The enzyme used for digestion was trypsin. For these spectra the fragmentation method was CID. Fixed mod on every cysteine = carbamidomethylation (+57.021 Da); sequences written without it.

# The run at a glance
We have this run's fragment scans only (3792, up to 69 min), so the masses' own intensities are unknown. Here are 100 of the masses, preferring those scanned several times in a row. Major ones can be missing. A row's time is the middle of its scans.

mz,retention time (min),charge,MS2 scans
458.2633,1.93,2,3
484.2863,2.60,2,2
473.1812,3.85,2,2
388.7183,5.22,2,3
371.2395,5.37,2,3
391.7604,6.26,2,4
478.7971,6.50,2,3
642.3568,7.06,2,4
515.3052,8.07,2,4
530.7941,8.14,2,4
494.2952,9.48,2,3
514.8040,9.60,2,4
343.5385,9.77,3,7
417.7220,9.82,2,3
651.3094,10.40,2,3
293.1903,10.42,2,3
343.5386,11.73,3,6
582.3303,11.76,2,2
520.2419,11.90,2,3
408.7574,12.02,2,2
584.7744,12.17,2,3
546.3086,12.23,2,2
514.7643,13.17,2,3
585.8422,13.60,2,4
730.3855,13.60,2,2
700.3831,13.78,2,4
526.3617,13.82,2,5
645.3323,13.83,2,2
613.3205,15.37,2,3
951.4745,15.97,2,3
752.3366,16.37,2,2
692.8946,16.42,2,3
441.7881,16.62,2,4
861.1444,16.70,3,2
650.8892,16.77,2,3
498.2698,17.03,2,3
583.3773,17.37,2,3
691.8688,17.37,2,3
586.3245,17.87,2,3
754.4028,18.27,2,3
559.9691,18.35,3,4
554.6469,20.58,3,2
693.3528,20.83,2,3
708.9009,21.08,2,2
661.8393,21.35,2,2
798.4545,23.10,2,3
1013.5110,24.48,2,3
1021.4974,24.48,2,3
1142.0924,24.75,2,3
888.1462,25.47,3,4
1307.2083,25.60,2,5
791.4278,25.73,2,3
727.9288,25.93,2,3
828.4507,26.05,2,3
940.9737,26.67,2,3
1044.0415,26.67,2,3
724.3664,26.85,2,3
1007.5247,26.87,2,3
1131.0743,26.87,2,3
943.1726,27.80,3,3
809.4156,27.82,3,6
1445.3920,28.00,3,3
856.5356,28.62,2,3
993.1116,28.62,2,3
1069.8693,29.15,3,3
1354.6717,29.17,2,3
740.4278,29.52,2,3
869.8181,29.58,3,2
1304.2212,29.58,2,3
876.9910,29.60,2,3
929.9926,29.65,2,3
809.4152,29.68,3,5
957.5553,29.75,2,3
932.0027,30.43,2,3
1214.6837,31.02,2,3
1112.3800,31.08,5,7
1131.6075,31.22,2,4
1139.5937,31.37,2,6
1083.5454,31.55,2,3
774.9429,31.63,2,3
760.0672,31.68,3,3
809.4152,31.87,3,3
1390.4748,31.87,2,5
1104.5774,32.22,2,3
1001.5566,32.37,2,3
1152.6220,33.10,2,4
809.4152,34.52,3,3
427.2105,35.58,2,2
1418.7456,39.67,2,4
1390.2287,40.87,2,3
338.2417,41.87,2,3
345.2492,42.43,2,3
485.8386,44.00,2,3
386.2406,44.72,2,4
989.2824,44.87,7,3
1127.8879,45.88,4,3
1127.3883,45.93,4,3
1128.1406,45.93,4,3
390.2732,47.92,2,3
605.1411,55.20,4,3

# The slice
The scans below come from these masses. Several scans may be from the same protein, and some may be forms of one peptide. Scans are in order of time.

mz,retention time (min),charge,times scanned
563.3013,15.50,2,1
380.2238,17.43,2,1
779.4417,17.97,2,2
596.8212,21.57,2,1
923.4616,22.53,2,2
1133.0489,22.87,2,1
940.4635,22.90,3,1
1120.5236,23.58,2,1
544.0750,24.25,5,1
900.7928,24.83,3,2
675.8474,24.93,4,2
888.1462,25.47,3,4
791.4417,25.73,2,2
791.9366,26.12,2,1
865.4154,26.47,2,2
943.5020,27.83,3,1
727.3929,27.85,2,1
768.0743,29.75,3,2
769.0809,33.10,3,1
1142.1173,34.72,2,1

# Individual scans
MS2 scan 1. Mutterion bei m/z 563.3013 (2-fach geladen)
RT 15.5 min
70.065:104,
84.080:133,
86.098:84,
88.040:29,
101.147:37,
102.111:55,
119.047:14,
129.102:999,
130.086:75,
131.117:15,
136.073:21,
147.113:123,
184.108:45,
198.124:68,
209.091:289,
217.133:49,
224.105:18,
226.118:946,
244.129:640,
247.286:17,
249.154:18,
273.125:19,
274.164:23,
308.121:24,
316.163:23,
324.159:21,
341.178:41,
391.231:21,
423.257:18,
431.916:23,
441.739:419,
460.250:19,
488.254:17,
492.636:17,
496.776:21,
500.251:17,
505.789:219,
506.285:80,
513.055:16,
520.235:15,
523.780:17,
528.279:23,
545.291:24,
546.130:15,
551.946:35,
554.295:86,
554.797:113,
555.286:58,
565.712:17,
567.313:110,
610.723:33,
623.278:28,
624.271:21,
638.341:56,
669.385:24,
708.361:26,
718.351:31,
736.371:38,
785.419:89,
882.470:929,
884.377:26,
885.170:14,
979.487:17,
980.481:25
Top candidate: DKPFASGYLK
Match probability: 0.99
Interpreted peaks: [(70.065, "P immonium"), (84.080, "K-NH3 immonium"), (86.098, "L/I immonium"), (88.040, "a1"), (129.102, "y1-H2O"), (130.086, "y1-NH3"), (136.073, "Y immonium"), (147.113, "y1"), (226.118, "b2-H2O"), (244.129, "b2"), (308.121, "int SGY"), (316.163, "int PFA"), (324.159, "b3-NH3"), (341.178, "b3"), (423.257, "y3"), (441.739, "y8²⁺"), (488.254, "b4"), (496.776, "y9-H2O²⁺"), (505.789, "y9²⁺"), (554.295, "prec-H2O²⁺"), (554.797, "prec-H2O²⁺ iso1"), (567.313, "y5"), (623.278, "int PFASGY"), (638.341, "y6"), (785.419, "y7"), (882.470, "y8"), (979.487, "b9")]

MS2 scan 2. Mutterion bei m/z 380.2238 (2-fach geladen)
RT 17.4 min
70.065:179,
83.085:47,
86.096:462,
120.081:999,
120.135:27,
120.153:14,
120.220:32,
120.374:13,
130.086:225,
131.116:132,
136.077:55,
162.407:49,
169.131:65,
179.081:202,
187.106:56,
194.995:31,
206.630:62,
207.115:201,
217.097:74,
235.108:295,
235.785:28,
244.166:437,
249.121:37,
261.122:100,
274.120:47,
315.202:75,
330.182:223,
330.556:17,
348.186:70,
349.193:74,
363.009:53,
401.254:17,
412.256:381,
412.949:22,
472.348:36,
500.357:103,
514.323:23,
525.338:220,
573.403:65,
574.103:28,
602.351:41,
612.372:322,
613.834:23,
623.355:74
Top candidate: FSIPAPK
Match probability: 0.98
Interpreted peaks: [(70.065, "P immonium"), (86.096, "L/I immonium"), (120.081, "F immonium"), (130.086, "y1-NH3"), (206.630, "y4²⁺"), (207.115, "a2"), (217.097, "b2-H2O"), (235.108, "b2"), (244.166, "y2"), (315.202, "y3"), (330.182, "b3-H2O"), (348.186, "b3"), (412.256, "y4"), (525.338, "y5"), (612.372, "y6")]

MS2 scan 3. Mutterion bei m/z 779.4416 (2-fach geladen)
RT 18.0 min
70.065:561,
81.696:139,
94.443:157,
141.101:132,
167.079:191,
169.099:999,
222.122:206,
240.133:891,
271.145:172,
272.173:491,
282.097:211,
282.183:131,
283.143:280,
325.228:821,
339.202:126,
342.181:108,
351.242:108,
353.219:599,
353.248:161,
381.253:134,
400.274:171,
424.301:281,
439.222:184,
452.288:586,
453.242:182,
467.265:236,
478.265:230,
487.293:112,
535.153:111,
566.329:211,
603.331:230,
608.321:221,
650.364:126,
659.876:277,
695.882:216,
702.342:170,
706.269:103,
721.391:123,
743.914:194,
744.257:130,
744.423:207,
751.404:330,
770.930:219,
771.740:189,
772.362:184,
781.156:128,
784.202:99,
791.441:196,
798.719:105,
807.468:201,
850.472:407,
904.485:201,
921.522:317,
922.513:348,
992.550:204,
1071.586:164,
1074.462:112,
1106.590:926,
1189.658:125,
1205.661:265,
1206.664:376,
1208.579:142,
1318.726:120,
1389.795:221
Top candidate: GPQLLSAAVAYSKPR
Match probability: 0.90
Interpreted peaks: [(70.065, "P immonium"), (272.173, "y2"), (283.143, "b3"), (400.274, "y3"), (487.293, "y4"), (650.364, "y5"), (721.391, "y6"), (770.930, "prec-NH3²⁺"), (1071.586, "b11")]

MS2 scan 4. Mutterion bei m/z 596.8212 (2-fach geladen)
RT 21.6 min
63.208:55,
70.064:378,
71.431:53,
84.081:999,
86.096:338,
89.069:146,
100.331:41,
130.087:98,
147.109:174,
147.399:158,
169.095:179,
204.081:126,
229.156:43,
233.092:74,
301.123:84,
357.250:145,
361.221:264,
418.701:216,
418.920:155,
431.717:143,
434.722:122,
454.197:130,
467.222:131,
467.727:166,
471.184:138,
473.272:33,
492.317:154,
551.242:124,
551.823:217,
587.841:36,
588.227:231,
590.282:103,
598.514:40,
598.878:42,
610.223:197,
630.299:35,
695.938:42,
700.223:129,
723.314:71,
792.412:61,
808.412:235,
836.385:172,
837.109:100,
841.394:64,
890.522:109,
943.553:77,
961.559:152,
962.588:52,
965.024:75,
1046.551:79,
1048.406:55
Top candidate: ACADAVILPLK + a sodium ion in place of a proton (+21.982 Da) (site open)
Match probability: 0.90
Interpreted peaks: [(70.064, "P immonium"), (84.081, "K-NH3 immonium"), (86.096, "L/I immonium"), (130.087, "y1-NH3"), (147.109, "y1"), (204.081, "a2"), (357.250, "y3"), (610.223, "b6"), (723.314, "b7"), (836.385, "b8"), (890.522, "y8"), (943.553, "y9-H2O"), (961.559, "y9"), (1046.551, "b10")]

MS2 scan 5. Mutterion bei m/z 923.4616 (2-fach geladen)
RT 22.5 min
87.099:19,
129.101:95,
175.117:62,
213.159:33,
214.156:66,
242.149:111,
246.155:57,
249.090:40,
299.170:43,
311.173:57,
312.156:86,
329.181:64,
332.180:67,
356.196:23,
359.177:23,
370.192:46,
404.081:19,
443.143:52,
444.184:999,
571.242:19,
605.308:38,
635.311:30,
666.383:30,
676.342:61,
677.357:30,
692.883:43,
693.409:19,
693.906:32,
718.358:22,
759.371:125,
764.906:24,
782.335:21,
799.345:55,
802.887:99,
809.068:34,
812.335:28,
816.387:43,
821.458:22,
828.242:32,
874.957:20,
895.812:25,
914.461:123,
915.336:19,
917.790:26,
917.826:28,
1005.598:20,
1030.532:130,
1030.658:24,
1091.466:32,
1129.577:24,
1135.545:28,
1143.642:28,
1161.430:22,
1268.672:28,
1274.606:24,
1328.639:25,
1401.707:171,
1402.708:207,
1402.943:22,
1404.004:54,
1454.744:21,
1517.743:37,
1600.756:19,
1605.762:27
Top candidate: QISPFNEPTGVAVMEAR
Match probability: 0.90
Interpreted peaks: [(175.117, "y1"), (214.156, "a2"), (242.149, "b2"), (246.155, "y2"), (311.173, "b3-H2O"), (312.156, "b3-NH3"), (329.181, "b3"), (605.308, "y5"), (676.342, "y6"), (759.371, "y14²⁺"), (802.887, "y15²⁺"), (816.387, "b7"), (914.461, "prec-H2O²⁺"), (1030.532, "y10"), (1517.743, "y14"), (1600.756, "b15")]

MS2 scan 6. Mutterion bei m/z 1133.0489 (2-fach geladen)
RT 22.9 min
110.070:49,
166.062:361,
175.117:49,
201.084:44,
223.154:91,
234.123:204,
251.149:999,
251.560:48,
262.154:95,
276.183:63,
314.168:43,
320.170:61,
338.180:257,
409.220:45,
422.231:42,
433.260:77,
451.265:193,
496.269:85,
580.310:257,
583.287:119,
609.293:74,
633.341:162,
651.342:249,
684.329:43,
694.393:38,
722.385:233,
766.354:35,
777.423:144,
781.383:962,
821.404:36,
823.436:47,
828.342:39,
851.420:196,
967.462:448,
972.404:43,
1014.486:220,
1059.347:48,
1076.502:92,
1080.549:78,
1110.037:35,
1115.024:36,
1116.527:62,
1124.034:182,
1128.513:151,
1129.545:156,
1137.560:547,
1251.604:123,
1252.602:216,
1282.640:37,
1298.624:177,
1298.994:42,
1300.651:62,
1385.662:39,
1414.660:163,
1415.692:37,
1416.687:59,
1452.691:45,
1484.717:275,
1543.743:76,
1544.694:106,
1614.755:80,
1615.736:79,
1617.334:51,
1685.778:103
Top candidate: IHSIEAAEYNGIWPTSSFSR
Match probability: 0.99
Interpreted peaks: [(110.070, "H immonium"), (175.117, "y1"), (223.154, "a2"), (251.149, "b2"), (262.154, "y2"), (314.168, "int IEA"), (320.170, "b3-H2O"), (338.180, "b3"), (409.220, "y3"), (433.260, "b4-H2O"), (451.265, "b4"), (580.310, "b5"), (583.287, "y5"), (633.341, "b6-H2O"), (651.342, "b6"), (684.329, "y6"), (722.385, "b7"), (781.383, "y7"), (851.420, "b8"), (967.462, "y8"), (1014.486, "b9"), (1076.502, "y19²⁺"), (1080.549, "y9"), (1124.034, "prec-H2O²⁺"), (1128.513, "b10"), (1137.560, "y10"), (1251.604, "y11"), (1298.624, "b12"), (1414.660, "y12"), (1484.717, "b13"), (1543.743, "y13"), (1614.755, "y14"), (1685.778, "y15")]

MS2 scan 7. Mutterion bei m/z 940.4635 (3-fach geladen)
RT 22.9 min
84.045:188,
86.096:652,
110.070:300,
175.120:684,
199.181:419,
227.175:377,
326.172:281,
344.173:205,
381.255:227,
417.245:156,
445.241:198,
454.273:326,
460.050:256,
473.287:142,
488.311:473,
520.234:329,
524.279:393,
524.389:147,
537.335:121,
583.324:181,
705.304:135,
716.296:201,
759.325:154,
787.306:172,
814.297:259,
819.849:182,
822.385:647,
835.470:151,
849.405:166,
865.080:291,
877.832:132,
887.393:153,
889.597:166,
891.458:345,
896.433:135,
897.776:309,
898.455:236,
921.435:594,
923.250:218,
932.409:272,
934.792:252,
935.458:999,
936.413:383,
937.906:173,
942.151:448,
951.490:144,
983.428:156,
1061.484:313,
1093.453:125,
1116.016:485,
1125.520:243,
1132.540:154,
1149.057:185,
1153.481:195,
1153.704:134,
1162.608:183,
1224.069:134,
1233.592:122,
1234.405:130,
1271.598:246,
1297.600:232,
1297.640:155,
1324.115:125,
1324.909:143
Top candidate: IIETLQHIVLNNQQDFHDDVSYR with a sodium ion in place of a proton (+21.982 Da); the site is not settled
Match probability: 0.40
Interpreted peaks: [(84.045, "E-H2O immonium"), (86.096, "L/I immonium"), (110.070, "H immonium"), (175.120, "y1"), (199.181, "a2"), (227.175, "b2"), (524.279, "y4"), (716.296, "y11²⁺"), (835.470, "b7"), (891.458, "b15²⁺"), (934.792, "prec-NH3³⁺"), (936.413, "y15²⁺"), (1061.484, "y17²⁺"), (1125.520, "y18²⁺"), (1224.069, "y20-NH3²⁺")]

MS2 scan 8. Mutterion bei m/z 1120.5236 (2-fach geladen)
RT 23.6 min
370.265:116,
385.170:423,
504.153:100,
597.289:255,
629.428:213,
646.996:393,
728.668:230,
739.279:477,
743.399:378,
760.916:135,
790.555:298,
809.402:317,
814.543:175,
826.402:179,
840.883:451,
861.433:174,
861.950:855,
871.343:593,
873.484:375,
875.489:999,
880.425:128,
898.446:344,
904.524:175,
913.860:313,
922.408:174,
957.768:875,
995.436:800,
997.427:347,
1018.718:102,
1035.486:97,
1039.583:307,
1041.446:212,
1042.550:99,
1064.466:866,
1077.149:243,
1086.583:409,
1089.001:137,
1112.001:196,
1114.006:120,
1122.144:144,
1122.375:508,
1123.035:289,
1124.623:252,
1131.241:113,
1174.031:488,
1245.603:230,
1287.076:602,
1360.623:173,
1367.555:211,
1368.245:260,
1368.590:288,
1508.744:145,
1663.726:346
Top candidate: IGNIYAPEDCPDLCVNIVR plus a sodium ion in place of a proton (+21.982 Da), site not determined
Match probability: 0.40
Interpreted peaks: [(743.399, "y6-NH3"), (873.484, "y7"), (880.425, "b8"), (995.436, "b9"), (1035.486, "y17²⁺"), (1112.001, "prec-NH3²⁺"), (1245.603, "y10"), (1360.623, "y11"), (1367.555, "b12")]

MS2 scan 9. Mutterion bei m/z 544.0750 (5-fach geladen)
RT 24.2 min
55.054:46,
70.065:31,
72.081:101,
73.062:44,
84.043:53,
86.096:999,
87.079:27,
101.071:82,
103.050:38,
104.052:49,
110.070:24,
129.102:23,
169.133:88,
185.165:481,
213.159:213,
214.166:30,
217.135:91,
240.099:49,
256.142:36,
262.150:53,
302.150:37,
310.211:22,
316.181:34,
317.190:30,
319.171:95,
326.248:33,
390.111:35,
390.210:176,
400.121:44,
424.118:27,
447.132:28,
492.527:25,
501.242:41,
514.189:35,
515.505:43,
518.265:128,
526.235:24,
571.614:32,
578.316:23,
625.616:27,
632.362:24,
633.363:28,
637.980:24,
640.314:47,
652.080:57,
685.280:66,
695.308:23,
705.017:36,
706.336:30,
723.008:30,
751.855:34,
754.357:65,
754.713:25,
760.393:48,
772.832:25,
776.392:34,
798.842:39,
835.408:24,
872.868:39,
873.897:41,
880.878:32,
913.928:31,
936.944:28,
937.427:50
Top candidate: IVLM[Oxidation]PVHTDADIDKIQLEIQAGSR and a calcium ion in place of two protons (+37.947 Da), position not fixed by the fragments
Match probability: 0.35
Interpreted peaks: [(70.065, "P immonium"), (72.081, "V immonium"), (84.043, "E-H2O immonium"), (86.096, "L/I immonium"), (101.071, "Q immonium"), (104.052, "M immonium"), (110.070, "H immonium"), (185.165, "a2"), (213.159, "b2"), (262.150, "y2"), (316.181, "y6²⁺"), (319.171, "y3"), (390.210, "y4"), (501.242, "y5-NH3"), (518.265, "y5"), (760.393, "y7"), (776.392, "b20³⁺"), (835.408, "y22³⁺"), (913.928, "b16-NH3²⁺")]

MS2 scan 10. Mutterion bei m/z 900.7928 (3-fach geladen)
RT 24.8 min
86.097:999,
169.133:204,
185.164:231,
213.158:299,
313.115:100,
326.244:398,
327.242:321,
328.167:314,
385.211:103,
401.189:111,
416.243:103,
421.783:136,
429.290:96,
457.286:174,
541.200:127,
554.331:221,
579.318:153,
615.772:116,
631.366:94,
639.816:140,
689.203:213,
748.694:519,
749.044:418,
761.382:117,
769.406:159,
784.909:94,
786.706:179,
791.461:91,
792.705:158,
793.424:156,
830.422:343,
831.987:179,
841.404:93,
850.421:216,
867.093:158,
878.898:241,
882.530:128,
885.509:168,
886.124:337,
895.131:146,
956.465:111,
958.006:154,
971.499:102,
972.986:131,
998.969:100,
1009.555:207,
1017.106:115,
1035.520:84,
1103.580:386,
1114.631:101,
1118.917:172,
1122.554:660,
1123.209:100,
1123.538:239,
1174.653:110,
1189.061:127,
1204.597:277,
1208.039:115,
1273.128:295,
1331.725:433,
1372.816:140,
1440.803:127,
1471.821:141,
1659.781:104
Top candidate: IVLMPVHTDADIDKIQLEIQAGSR, carrying a calcium ion in place of two protons (+37.947 Da) at an undetermined site
Match probability: 0.40
Interpreted peaks: [(86.097, "L/I immonium"), (185.164, "a2"), (213.158, "b2"), (326.244, "b3"), (328.167, "int MPV"), (429.290, "a4"), (457.286, "b4"), (554.331, "b5"), (615.772, "b11²⁺"), (784.909, "y14-NH3²⁺"), (793.424, "y14²⁺"), (841.404, "b15-H2O²⁺"), (850.421, "b15²⁺"), (895.131, "prec-NH3³⁺"), (1035.520, "b18²⁺"), (1114.631, "y10"), (1122.554, "y20²⁺")]

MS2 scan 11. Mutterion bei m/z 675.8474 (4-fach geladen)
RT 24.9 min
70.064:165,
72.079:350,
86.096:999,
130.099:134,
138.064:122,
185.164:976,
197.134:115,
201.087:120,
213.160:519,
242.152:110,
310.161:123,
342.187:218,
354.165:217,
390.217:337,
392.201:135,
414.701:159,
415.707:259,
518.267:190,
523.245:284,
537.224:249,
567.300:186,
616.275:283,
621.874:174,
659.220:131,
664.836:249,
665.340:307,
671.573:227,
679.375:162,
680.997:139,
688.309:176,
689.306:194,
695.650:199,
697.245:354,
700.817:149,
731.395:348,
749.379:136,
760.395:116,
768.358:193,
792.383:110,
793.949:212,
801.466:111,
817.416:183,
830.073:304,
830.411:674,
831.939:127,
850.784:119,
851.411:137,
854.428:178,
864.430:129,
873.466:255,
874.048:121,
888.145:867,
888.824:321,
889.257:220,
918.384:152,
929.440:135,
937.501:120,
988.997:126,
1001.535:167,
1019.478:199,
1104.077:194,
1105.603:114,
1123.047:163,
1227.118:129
Top candidate: no peptide assigned

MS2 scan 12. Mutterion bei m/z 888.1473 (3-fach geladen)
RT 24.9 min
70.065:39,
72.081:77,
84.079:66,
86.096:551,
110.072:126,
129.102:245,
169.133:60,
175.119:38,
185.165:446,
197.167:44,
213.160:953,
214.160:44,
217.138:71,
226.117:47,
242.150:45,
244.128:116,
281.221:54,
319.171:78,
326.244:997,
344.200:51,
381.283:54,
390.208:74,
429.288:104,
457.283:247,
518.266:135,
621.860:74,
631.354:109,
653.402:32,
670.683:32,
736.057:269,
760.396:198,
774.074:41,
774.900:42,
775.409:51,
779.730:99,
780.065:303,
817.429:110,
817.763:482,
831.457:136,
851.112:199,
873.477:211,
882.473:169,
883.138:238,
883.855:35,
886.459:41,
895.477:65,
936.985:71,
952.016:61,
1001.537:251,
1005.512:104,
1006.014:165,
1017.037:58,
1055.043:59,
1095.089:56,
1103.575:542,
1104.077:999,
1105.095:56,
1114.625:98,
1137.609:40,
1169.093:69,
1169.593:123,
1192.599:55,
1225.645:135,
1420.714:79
Top candidate: IVLMPVHTDADIDKIQLEIQAGSR
Match probability: 0.99
Interpreted peaks: [(70.065, "P immonium"), (72.081, "V immonium"), (86.096, "L/I immonium"), (110.072, "H immonium"), (175.119, "y1"), (185.165, "a2"), (213.160, "b2"), (242.150, "int IQ"), (244.128, "int DK"), (319.171, "y3"), (326.244, "b3"), (344.200, "int VLM"), (390.208, "y4"), (429.288, "a4"), (457.283, "b4"), (518.266, "y5"), (621.860, "y11²⁺"), (631.354, "y6"), (653.402, "b6"), (760.396, "y7"), (774.900, "b14²⁺"), (779.730, "y21³⁺"), (817.429, "y22³⁺"), (831.457, "b15²⁺"), (873.477, "y8"), (882.473, "prec-NH3³⁺"), (886.459, "y16²⁺"), (895.477, "b16²⁺"), (936.985, "y17²⁺"), (952.016, "b17²⁺"), (1001.537, "y9"), (1005.512, "y18²⁺"), (1006.014, "y18²⁺ iso1"), (1055.043, "y19²⁺"), (1103.575, "y20²⁺"), (1104.077, "y20²⁺ iso1"), (1114.625, "y10"), (1169.093, "y21²⁺"), (1169.593, "y21²⁺ iso1"), (1192.599, "b11"), (1225.645, "y22²⁺"), (1420.714, "b13")]

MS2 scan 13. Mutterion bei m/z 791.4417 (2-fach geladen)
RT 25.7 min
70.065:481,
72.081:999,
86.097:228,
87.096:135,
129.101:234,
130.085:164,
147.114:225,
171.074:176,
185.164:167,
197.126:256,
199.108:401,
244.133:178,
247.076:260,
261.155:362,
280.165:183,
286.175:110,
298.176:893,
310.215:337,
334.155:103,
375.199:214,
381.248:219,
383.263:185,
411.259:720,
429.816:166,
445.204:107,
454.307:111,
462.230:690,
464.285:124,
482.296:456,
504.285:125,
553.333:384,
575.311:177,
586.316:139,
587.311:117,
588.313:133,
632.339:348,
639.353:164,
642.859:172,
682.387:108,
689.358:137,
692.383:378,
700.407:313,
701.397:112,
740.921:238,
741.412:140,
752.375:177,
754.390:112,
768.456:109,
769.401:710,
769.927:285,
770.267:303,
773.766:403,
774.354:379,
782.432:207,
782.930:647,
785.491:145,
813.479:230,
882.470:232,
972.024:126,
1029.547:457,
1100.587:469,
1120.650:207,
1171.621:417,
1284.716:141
Top candidate: TPVLAAFLHGISNNK
Match probability: 0.99
Interpreted peaks: [(70.065, "P immonium"), (72.081, "V immonium"), (86.097, "L/I immonium"), (129.101, "y1-H2O"), (130.085, "y1-NH3"), (147.114, "y1"), (199.108, "b2"), (244.133, "y2-NH3"), (261.155, "y2"), (280.165, "b3-H2O"), (298.176, "b3"), (310.215, "int PVL"), (375.199, "y3"), (381.248, "int PVLA"), (383.263, "a4"), (411.259, "b4"), (445.204, "y4-NH3"), (462.230, "y4"), (464.285, "b5-H2O"), (482.296, "b5"), (504.285, "b10²⁺"), (553.333, "b6"), (575.311, "y5"), (586.316, "y11²⁺"), (632.339, "y6"), (642.859, "y12²⁺"), (682.387, "b7-H2O"), (692.383, "y13²⁺"), (700.407, "b7"), (740.921, "y14²⁺"), (752.375, "y7-NH3"), (769.401, "y7"), (782.432, "prec-H2O²⁺"), (782.930, "prec-NH3²⁺"), (785.491, "a8"), (813.479, "b8"), (882.470, "y8"), (1029.547, "y9"), (1100.587, "y10"), (1120.650, "b11"), (1171.621, "y11"), (1284.716, "y12")]

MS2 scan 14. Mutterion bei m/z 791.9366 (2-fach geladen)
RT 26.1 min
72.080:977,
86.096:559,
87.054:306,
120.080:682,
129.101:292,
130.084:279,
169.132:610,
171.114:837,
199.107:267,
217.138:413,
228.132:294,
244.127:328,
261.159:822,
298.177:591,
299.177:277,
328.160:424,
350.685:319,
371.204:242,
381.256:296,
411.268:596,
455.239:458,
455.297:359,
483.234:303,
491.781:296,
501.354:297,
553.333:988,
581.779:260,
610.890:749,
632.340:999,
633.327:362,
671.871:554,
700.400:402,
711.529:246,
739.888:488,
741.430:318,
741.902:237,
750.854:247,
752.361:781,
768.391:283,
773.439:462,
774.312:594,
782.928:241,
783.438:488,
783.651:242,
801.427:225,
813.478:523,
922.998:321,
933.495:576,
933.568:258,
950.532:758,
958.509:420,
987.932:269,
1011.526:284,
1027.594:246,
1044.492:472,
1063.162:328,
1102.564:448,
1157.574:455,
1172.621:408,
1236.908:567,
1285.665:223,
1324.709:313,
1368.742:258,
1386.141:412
Compared with scan 13, the neutral mass is about 0.99 Da heavier. Recurring here: that scan's b2, b3, b4, b6, b7, b8 and y2. Moved by the same mass: that scan's y6 to 633.327, y11 to 1172.621.
Top candidate: TPVLAAFLHGISN[Deamidated]NK
Match probability: 0.80
Could also be: TPVLAAFLHGISNN[Deamidated]K (confidence 0.10)
Interpreted peaks for the first candidate: [(72.080, "V immonium"), (86.096, "L/I immonium"), (87.054, "N immonium"), (120.080, "F immonium"), (129.101, "y1-H2O"), (130.084, "y1-NH3"), (171.114, "a2"), (199.107, "b2"), (244.127, "y2-NH3"), (261.159, "y2"), (298.177, "b3"), (411.268, "b4"), (455.239, "int FLHG"), (553.333, "b6"), (633.327, "y6"), (700.400, "b7"), (752.361, "y7-H2O"), (782.928, "prec-H2O²⁺"), (813.478, "b8"), (950.532, "b9"), (1172.621, "y11"), (1285.665, "y12")]

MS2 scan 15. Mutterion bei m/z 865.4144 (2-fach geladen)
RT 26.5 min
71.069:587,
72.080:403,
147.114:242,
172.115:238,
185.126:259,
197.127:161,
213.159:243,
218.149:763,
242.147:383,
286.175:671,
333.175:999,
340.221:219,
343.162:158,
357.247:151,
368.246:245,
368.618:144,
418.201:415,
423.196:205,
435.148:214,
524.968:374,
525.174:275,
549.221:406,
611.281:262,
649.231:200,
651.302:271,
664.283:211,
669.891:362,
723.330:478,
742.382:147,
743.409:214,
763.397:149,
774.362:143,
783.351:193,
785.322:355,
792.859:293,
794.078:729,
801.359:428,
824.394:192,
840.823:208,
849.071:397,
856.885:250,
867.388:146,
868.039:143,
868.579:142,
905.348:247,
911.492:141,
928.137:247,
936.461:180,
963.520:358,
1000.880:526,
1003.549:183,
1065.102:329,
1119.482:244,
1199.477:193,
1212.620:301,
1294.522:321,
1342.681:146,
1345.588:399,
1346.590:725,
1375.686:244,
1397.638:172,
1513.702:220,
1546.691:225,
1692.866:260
Top candidate: unidentified

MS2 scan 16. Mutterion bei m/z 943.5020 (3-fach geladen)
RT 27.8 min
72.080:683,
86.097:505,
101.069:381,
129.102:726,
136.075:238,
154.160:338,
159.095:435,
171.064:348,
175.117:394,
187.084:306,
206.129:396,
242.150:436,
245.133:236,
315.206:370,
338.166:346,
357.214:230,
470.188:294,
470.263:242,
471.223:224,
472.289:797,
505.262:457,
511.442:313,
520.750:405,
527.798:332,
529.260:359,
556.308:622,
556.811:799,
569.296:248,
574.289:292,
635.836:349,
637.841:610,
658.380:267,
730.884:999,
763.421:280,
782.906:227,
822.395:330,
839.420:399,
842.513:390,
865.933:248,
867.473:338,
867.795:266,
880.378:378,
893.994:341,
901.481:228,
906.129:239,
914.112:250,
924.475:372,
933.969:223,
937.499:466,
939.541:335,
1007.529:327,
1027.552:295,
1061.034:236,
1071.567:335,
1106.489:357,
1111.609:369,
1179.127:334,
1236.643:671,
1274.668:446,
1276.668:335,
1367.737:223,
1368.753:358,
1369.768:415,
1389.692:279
Top candidate: LDKDTLQNVLQ[Deamidated]VWYGPDEKIPSIR
Match probability: 0.70
Could also be: LDKDTLQNVLQVWYGPDEKIPSIR via the M+1 peak (confidence 0.10)
Interpreted peaks for the first candidate: [(72.080, "V immonium"), (86.097, "L/I immonium"), (136.075, "Y immonium"), (175.117, "y1"), (242.150, "int LQ"), (357.214, "b3"), (470.263, "y8-H2O²⁺"), (472.289, "y4"), (505.262, "b9-H2O²⁺"), (527.798, "y9²⁺"), (556.308, "y10²⁺"), (556.811, "y10²⁺ iso1"), (637.841, "y11²⁺"), (730.884, "y12²⁺"), (842.513, "y7"), (901.481, "y15²⁺"), (937.499, "prec-H2O³⁺"), (939.541, "y8-H2O"), (1027.552, "b9"), (1111.609, "y10"), (1179.127, "b20²⁺"), (1236.643, "y21²⁺"), (1274.668, "y11"), (1368.753, "b12"), (1369.768, "b12 iso1")]

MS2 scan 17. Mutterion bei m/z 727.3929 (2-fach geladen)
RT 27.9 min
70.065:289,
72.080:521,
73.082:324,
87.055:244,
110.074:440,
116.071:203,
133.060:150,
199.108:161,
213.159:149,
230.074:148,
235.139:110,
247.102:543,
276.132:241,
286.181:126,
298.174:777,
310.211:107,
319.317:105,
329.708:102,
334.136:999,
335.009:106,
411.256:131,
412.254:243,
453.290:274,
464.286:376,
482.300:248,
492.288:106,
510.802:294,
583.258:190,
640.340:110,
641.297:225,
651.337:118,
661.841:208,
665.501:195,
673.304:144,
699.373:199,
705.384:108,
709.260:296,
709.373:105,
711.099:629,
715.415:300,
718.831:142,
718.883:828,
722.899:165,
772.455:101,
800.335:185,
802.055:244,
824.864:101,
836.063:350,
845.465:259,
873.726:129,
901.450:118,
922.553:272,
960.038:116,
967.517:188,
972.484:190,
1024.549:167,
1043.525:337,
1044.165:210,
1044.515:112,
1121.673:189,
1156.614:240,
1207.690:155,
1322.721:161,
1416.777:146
Compared with scan 13, this peptide measures about 128.10 Da lighter. Shared peaks include that scan's b2, b3, b4 and b5. Moved by the same mass: that scan's y2 to 133.060 (y1 here), y3 to 247.102 (y2 here), y4 to 334.136 (y3 here), y7 to 641.297 (y6 here), y9 to 901.450 (y8 here).
Top candidate: TPVLAAFLHGISNN
Match probability: 0.99
Interpreted peaks: [(70.065, "P immonium"), (72.080, "V immonium"), (87.055, "N immonium"), (110.074, "H immonium"), (133.060, "y1"), (199.108, "b2"), (213.159, "int VL"), (230.074, "y2-NH3"), (247.102, "y2"), (298.174, "b3"), (310.211, "int PVL"), (334.136, "y3"), (411.256, "b4"), (464.286, "b5-H2O"), (482.300, "b5"), (641.297, "y6"), (718.883, "prec-NH3²⁺"), (901.450, "y8"), (972.484, "y9"), (1043.525, "y10"), (1156.614, "y11"), (1207.690, "b12")]

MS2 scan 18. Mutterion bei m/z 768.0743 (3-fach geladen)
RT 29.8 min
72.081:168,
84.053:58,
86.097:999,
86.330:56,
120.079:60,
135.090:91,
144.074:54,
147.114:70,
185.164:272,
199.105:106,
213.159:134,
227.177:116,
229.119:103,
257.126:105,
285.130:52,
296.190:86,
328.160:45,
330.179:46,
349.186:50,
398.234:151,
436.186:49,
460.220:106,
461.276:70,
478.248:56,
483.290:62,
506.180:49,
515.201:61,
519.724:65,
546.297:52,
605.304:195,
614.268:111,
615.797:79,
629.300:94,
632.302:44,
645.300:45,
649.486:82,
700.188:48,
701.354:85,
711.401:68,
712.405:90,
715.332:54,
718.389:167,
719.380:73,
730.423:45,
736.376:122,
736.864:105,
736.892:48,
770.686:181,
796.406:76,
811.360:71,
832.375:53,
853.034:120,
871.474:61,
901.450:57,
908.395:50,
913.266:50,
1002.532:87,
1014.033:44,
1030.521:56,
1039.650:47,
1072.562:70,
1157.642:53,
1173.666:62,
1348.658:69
Top candidate: VLGQEIAFVDIDNGIIQQAMK
Match probability: 0.90
Interpreted peaks: [(72.081, "V immonium"), (86.097, "L/I immonium"), (120.079, "F immonium"), (147.114, "y1"), (185.164, "a2"), (213.159, "b2"), (229.119, "int DI"), (328.160, "int QQA"), (349.186, "y3"), (398.234, "b4"), (460.220, "y4-NH3"), (483.290, "int IIQQ"), (605.304, "y5"), (701.354, "y6-NH3"), (711.401, "b7"), (718.389, "y6"), (796.406, "y14²⁺"), (871.474, "y8-NH3"), (1002.532, "y9"), (1072.562, "b10")]

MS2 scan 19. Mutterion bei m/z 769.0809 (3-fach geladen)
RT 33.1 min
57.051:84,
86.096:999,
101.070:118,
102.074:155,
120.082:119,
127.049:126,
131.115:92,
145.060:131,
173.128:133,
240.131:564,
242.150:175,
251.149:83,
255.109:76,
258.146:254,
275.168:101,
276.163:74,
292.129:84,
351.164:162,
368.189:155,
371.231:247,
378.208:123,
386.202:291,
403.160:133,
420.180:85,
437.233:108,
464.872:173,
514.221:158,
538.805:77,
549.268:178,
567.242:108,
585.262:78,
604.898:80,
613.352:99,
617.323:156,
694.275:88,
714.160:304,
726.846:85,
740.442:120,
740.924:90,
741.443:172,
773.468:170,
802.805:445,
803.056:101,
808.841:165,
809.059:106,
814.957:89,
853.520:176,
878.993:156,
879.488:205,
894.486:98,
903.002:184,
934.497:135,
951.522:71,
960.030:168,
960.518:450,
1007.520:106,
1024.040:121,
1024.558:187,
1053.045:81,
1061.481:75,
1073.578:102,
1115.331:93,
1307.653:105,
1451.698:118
Top candidate: GSLQYQFGSELLQ[Deamidated]LPVHLFK
Match probability: 0.45
Could also be: GSLQYQ[Deamidated]FGSELLQLPVHLFK (confidence 0.20)
Interpreted peaks for the first candidate: [(86.096, "L/I immonium"), (101.070, "Q immonium"), (120.082, "F immonium"), (127.049, "b2-H2O"), (145.060, "b2"), (240.131, "b3-H2O"), (258.146, "b3"), (292.129, "int FGS"), (368.189, "b4-H2O"), (386.202, "b4"), (549.268, "b5"), (740.442, "y6"), (814.957, "y14²⁺"), (853.520, "y7"), (878.993, "y15²⁺"), (879.488, "y15²⁺ iso1"), (951.522, "y16-H2O²⁺"), (960.518, "y16²⁺"), (1024.558, "y17²⁺")]

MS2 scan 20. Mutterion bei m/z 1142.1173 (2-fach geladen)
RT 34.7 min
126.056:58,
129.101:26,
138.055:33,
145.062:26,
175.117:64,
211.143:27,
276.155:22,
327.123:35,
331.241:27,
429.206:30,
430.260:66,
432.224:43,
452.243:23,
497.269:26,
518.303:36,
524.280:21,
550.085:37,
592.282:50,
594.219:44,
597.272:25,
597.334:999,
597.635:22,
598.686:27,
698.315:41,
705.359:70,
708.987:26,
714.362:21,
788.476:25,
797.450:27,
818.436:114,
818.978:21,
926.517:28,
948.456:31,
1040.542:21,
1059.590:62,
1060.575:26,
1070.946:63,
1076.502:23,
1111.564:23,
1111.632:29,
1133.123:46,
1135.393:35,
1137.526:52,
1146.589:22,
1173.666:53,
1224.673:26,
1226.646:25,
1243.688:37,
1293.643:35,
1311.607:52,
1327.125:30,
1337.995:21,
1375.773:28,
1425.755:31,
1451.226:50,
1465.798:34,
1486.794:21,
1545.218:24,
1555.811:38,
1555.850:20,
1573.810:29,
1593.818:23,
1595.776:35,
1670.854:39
Top candidate: [Carbamyl]-TVQGYLIQILADQSLPPEVR
Match probability: 0.90
Interpreted peaks: [(145.062, "b1"), (175.117, "y1"), (211.143, "int LP"), (429.206, "b4"), (592.282, "b5"), (597.334, "y5"), (705.359, "b6"), (797.450, "y7"), (818.436, "b7"), (1040.542, "y9"), (1059.590, "b9"), (1111.564, "y10"), (1133.123, "prec-H2O²⁺"), (1224.673, "y11"), (1243.688, "b11"), (1465.798, "y13"), (1486.794, "b13"), (1555.811, "b14-H2O"), (1573.810, "b14")]

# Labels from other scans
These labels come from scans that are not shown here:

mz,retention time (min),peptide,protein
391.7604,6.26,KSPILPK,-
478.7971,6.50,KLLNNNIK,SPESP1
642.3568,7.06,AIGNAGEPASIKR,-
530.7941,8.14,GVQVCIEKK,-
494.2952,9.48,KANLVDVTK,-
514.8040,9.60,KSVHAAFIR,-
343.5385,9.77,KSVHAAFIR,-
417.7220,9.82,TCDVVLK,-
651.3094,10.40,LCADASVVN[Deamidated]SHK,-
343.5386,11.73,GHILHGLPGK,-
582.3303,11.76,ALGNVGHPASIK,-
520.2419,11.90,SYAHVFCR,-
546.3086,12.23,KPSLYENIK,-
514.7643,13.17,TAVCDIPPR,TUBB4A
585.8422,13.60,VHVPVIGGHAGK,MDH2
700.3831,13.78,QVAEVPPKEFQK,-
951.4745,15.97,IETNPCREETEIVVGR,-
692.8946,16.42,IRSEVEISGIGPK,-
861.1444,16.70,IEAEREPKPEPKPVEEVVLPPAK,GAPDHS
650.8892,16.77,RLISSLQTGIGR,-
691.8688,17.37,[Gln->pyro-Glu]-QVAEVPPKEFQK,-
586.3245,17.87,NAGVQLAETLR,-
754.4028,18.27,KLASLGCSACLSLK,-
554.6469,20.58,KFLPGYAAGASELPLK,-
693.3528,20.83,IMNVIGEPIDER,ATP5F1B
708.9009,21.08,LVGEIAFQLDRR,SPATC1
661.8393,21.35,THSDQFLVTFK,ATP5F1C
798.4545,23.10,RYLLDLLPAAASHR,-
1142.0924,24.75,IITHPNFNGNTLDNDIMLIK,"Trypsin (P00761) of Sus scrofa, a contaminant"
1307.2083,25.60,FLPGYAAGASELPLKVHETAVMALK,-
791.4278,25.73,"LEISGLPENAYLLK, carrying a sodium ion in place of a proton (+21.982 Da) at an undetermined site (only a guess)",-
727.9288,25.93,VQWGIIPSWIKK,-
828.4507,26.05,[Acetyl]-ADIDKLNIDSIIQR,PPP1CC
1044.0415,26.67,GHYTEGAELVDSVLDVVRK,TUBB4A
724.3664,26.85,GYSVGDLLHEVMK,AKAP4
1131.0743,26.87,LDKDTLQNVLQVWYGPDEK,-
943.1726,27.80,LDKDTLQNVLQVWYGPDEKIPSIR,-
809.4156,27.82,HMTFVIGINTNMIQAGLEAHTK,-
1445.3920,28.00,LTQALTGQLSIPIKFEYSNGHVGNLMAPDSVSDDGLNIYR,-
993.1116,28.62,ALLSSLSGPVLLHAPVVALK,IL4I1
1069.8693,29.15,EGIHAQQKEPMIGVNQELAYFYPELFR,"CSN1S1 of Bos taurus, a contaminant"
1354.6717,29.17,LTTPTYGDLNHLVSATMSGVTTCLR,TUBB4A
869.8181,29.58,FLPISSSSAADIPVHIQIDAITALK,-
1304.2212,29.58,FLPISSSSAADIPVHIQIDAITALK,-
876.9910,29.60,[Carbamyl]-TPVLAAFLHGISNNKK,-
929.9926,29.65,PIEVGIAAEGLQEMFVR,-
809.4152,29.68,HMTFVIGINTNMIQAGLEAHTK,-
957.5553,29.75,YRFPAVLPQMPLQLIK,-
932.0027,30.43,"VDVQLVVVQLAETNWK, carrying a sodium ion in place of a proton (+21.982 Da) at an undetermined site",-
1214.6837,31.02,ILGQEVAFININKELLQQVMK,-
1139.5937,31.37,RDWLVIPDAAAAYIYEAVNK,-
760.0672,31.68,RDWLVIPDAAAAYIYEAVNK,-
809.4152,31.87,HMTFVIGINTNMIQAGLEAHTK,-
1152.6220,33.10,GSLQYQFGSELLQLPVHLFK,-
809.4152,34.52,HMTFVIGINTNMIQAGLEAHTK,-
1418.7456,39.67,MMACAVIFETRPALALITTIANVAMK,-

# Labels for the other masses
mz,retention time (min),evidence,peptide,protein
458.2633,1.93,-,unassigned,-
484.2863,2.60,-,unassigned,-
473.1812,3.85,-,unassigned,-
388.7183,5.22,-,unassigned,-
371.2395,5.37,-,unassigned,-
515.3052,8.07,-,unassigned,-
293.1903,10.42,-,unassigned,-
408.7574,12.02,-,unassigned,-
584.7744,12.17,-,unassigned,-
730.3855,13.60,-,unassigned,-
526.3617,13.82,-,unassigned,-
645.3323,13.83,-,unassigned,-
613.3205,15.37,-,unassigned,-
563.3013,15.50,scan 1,DKPFASGYLK,-
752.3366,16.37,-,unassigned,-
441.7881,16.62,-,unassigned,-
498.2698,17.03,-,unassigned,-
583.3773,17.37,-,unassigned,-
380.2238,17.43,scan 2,FSIPAPK,-
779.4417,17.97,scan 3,GPQLLSAAVAYSKPR,-
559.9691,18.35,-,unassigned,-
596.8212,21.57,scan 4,"ACADAVILPLK, carrying a sodium ion in place of a proton (+21.982 Da) at an undetermined site",-
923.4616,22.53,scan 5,QISPFNEPTGVAVMEAR,-
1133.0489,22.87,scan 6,IHSIEAAEYNGIWPTSSFSR,-
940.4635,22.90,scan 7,"IIETLQHIVLNNQQDFHDDVSYR and a sodium ion in place of a proton (+21.982 Da), position not fixed by the fragments (only a guess)",-
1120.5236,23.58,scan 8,"IGNIYAPEDCPDLCVNIVR and a sodium ion in place of a proton (+21.982 Da), position not fixed by the fragments (only a guess)",-
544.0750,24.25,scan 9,"IVLM[Oxidation]PVHTDADIDKIQLEIQAGSR and a calcium ion in place of two protons (+37.947 Da), position not fixed by the fragments (only a guess)",-
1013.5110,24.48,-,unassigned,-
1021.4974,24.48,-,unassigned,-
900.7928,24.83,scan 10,IVLMPVHTDADIDKIQLEIQAGSR with a calcium ion in place of two protons (+37.947 Da) (unlocalised) (only a guess),-
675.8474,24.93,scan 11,unassigned,-
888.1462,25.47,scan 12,IVLMPVHTDADIDKIQLEIQAGSR,-
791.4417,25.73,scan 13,TPVLAAFLHGISNNK,-
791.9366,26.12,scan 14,TPVLAAFLHGISN[Deamidated]NK (site uncertain),-
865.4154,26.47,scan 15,unassigned,-
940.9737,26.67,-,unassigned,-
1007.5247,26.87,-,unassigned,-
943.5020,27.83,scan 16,LDKDTLQNVLQ[Deamidated]VWYGPDEKIPSIR (uncertain),-
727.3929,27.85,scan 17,TPVLAAFLHGISNN,-
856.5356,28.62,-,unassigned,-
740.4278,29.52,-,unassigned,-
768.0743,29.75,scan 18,VLGQEIAFVDIDNGIIQQAMK,-
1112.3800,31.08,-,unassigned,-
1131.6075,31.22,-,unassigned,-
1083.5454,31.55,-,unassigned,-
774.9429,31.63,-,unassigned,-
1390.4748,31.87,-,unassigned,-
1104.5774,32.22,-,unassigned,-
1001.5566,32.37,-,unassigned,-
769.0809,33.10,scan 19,GSLQYQFGSELLQ[Deamidated]LPVHLFK (only a guess),-
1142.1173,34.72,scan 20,[Carbamyl]-TVQGYLIQILADQSLPPEVR,-
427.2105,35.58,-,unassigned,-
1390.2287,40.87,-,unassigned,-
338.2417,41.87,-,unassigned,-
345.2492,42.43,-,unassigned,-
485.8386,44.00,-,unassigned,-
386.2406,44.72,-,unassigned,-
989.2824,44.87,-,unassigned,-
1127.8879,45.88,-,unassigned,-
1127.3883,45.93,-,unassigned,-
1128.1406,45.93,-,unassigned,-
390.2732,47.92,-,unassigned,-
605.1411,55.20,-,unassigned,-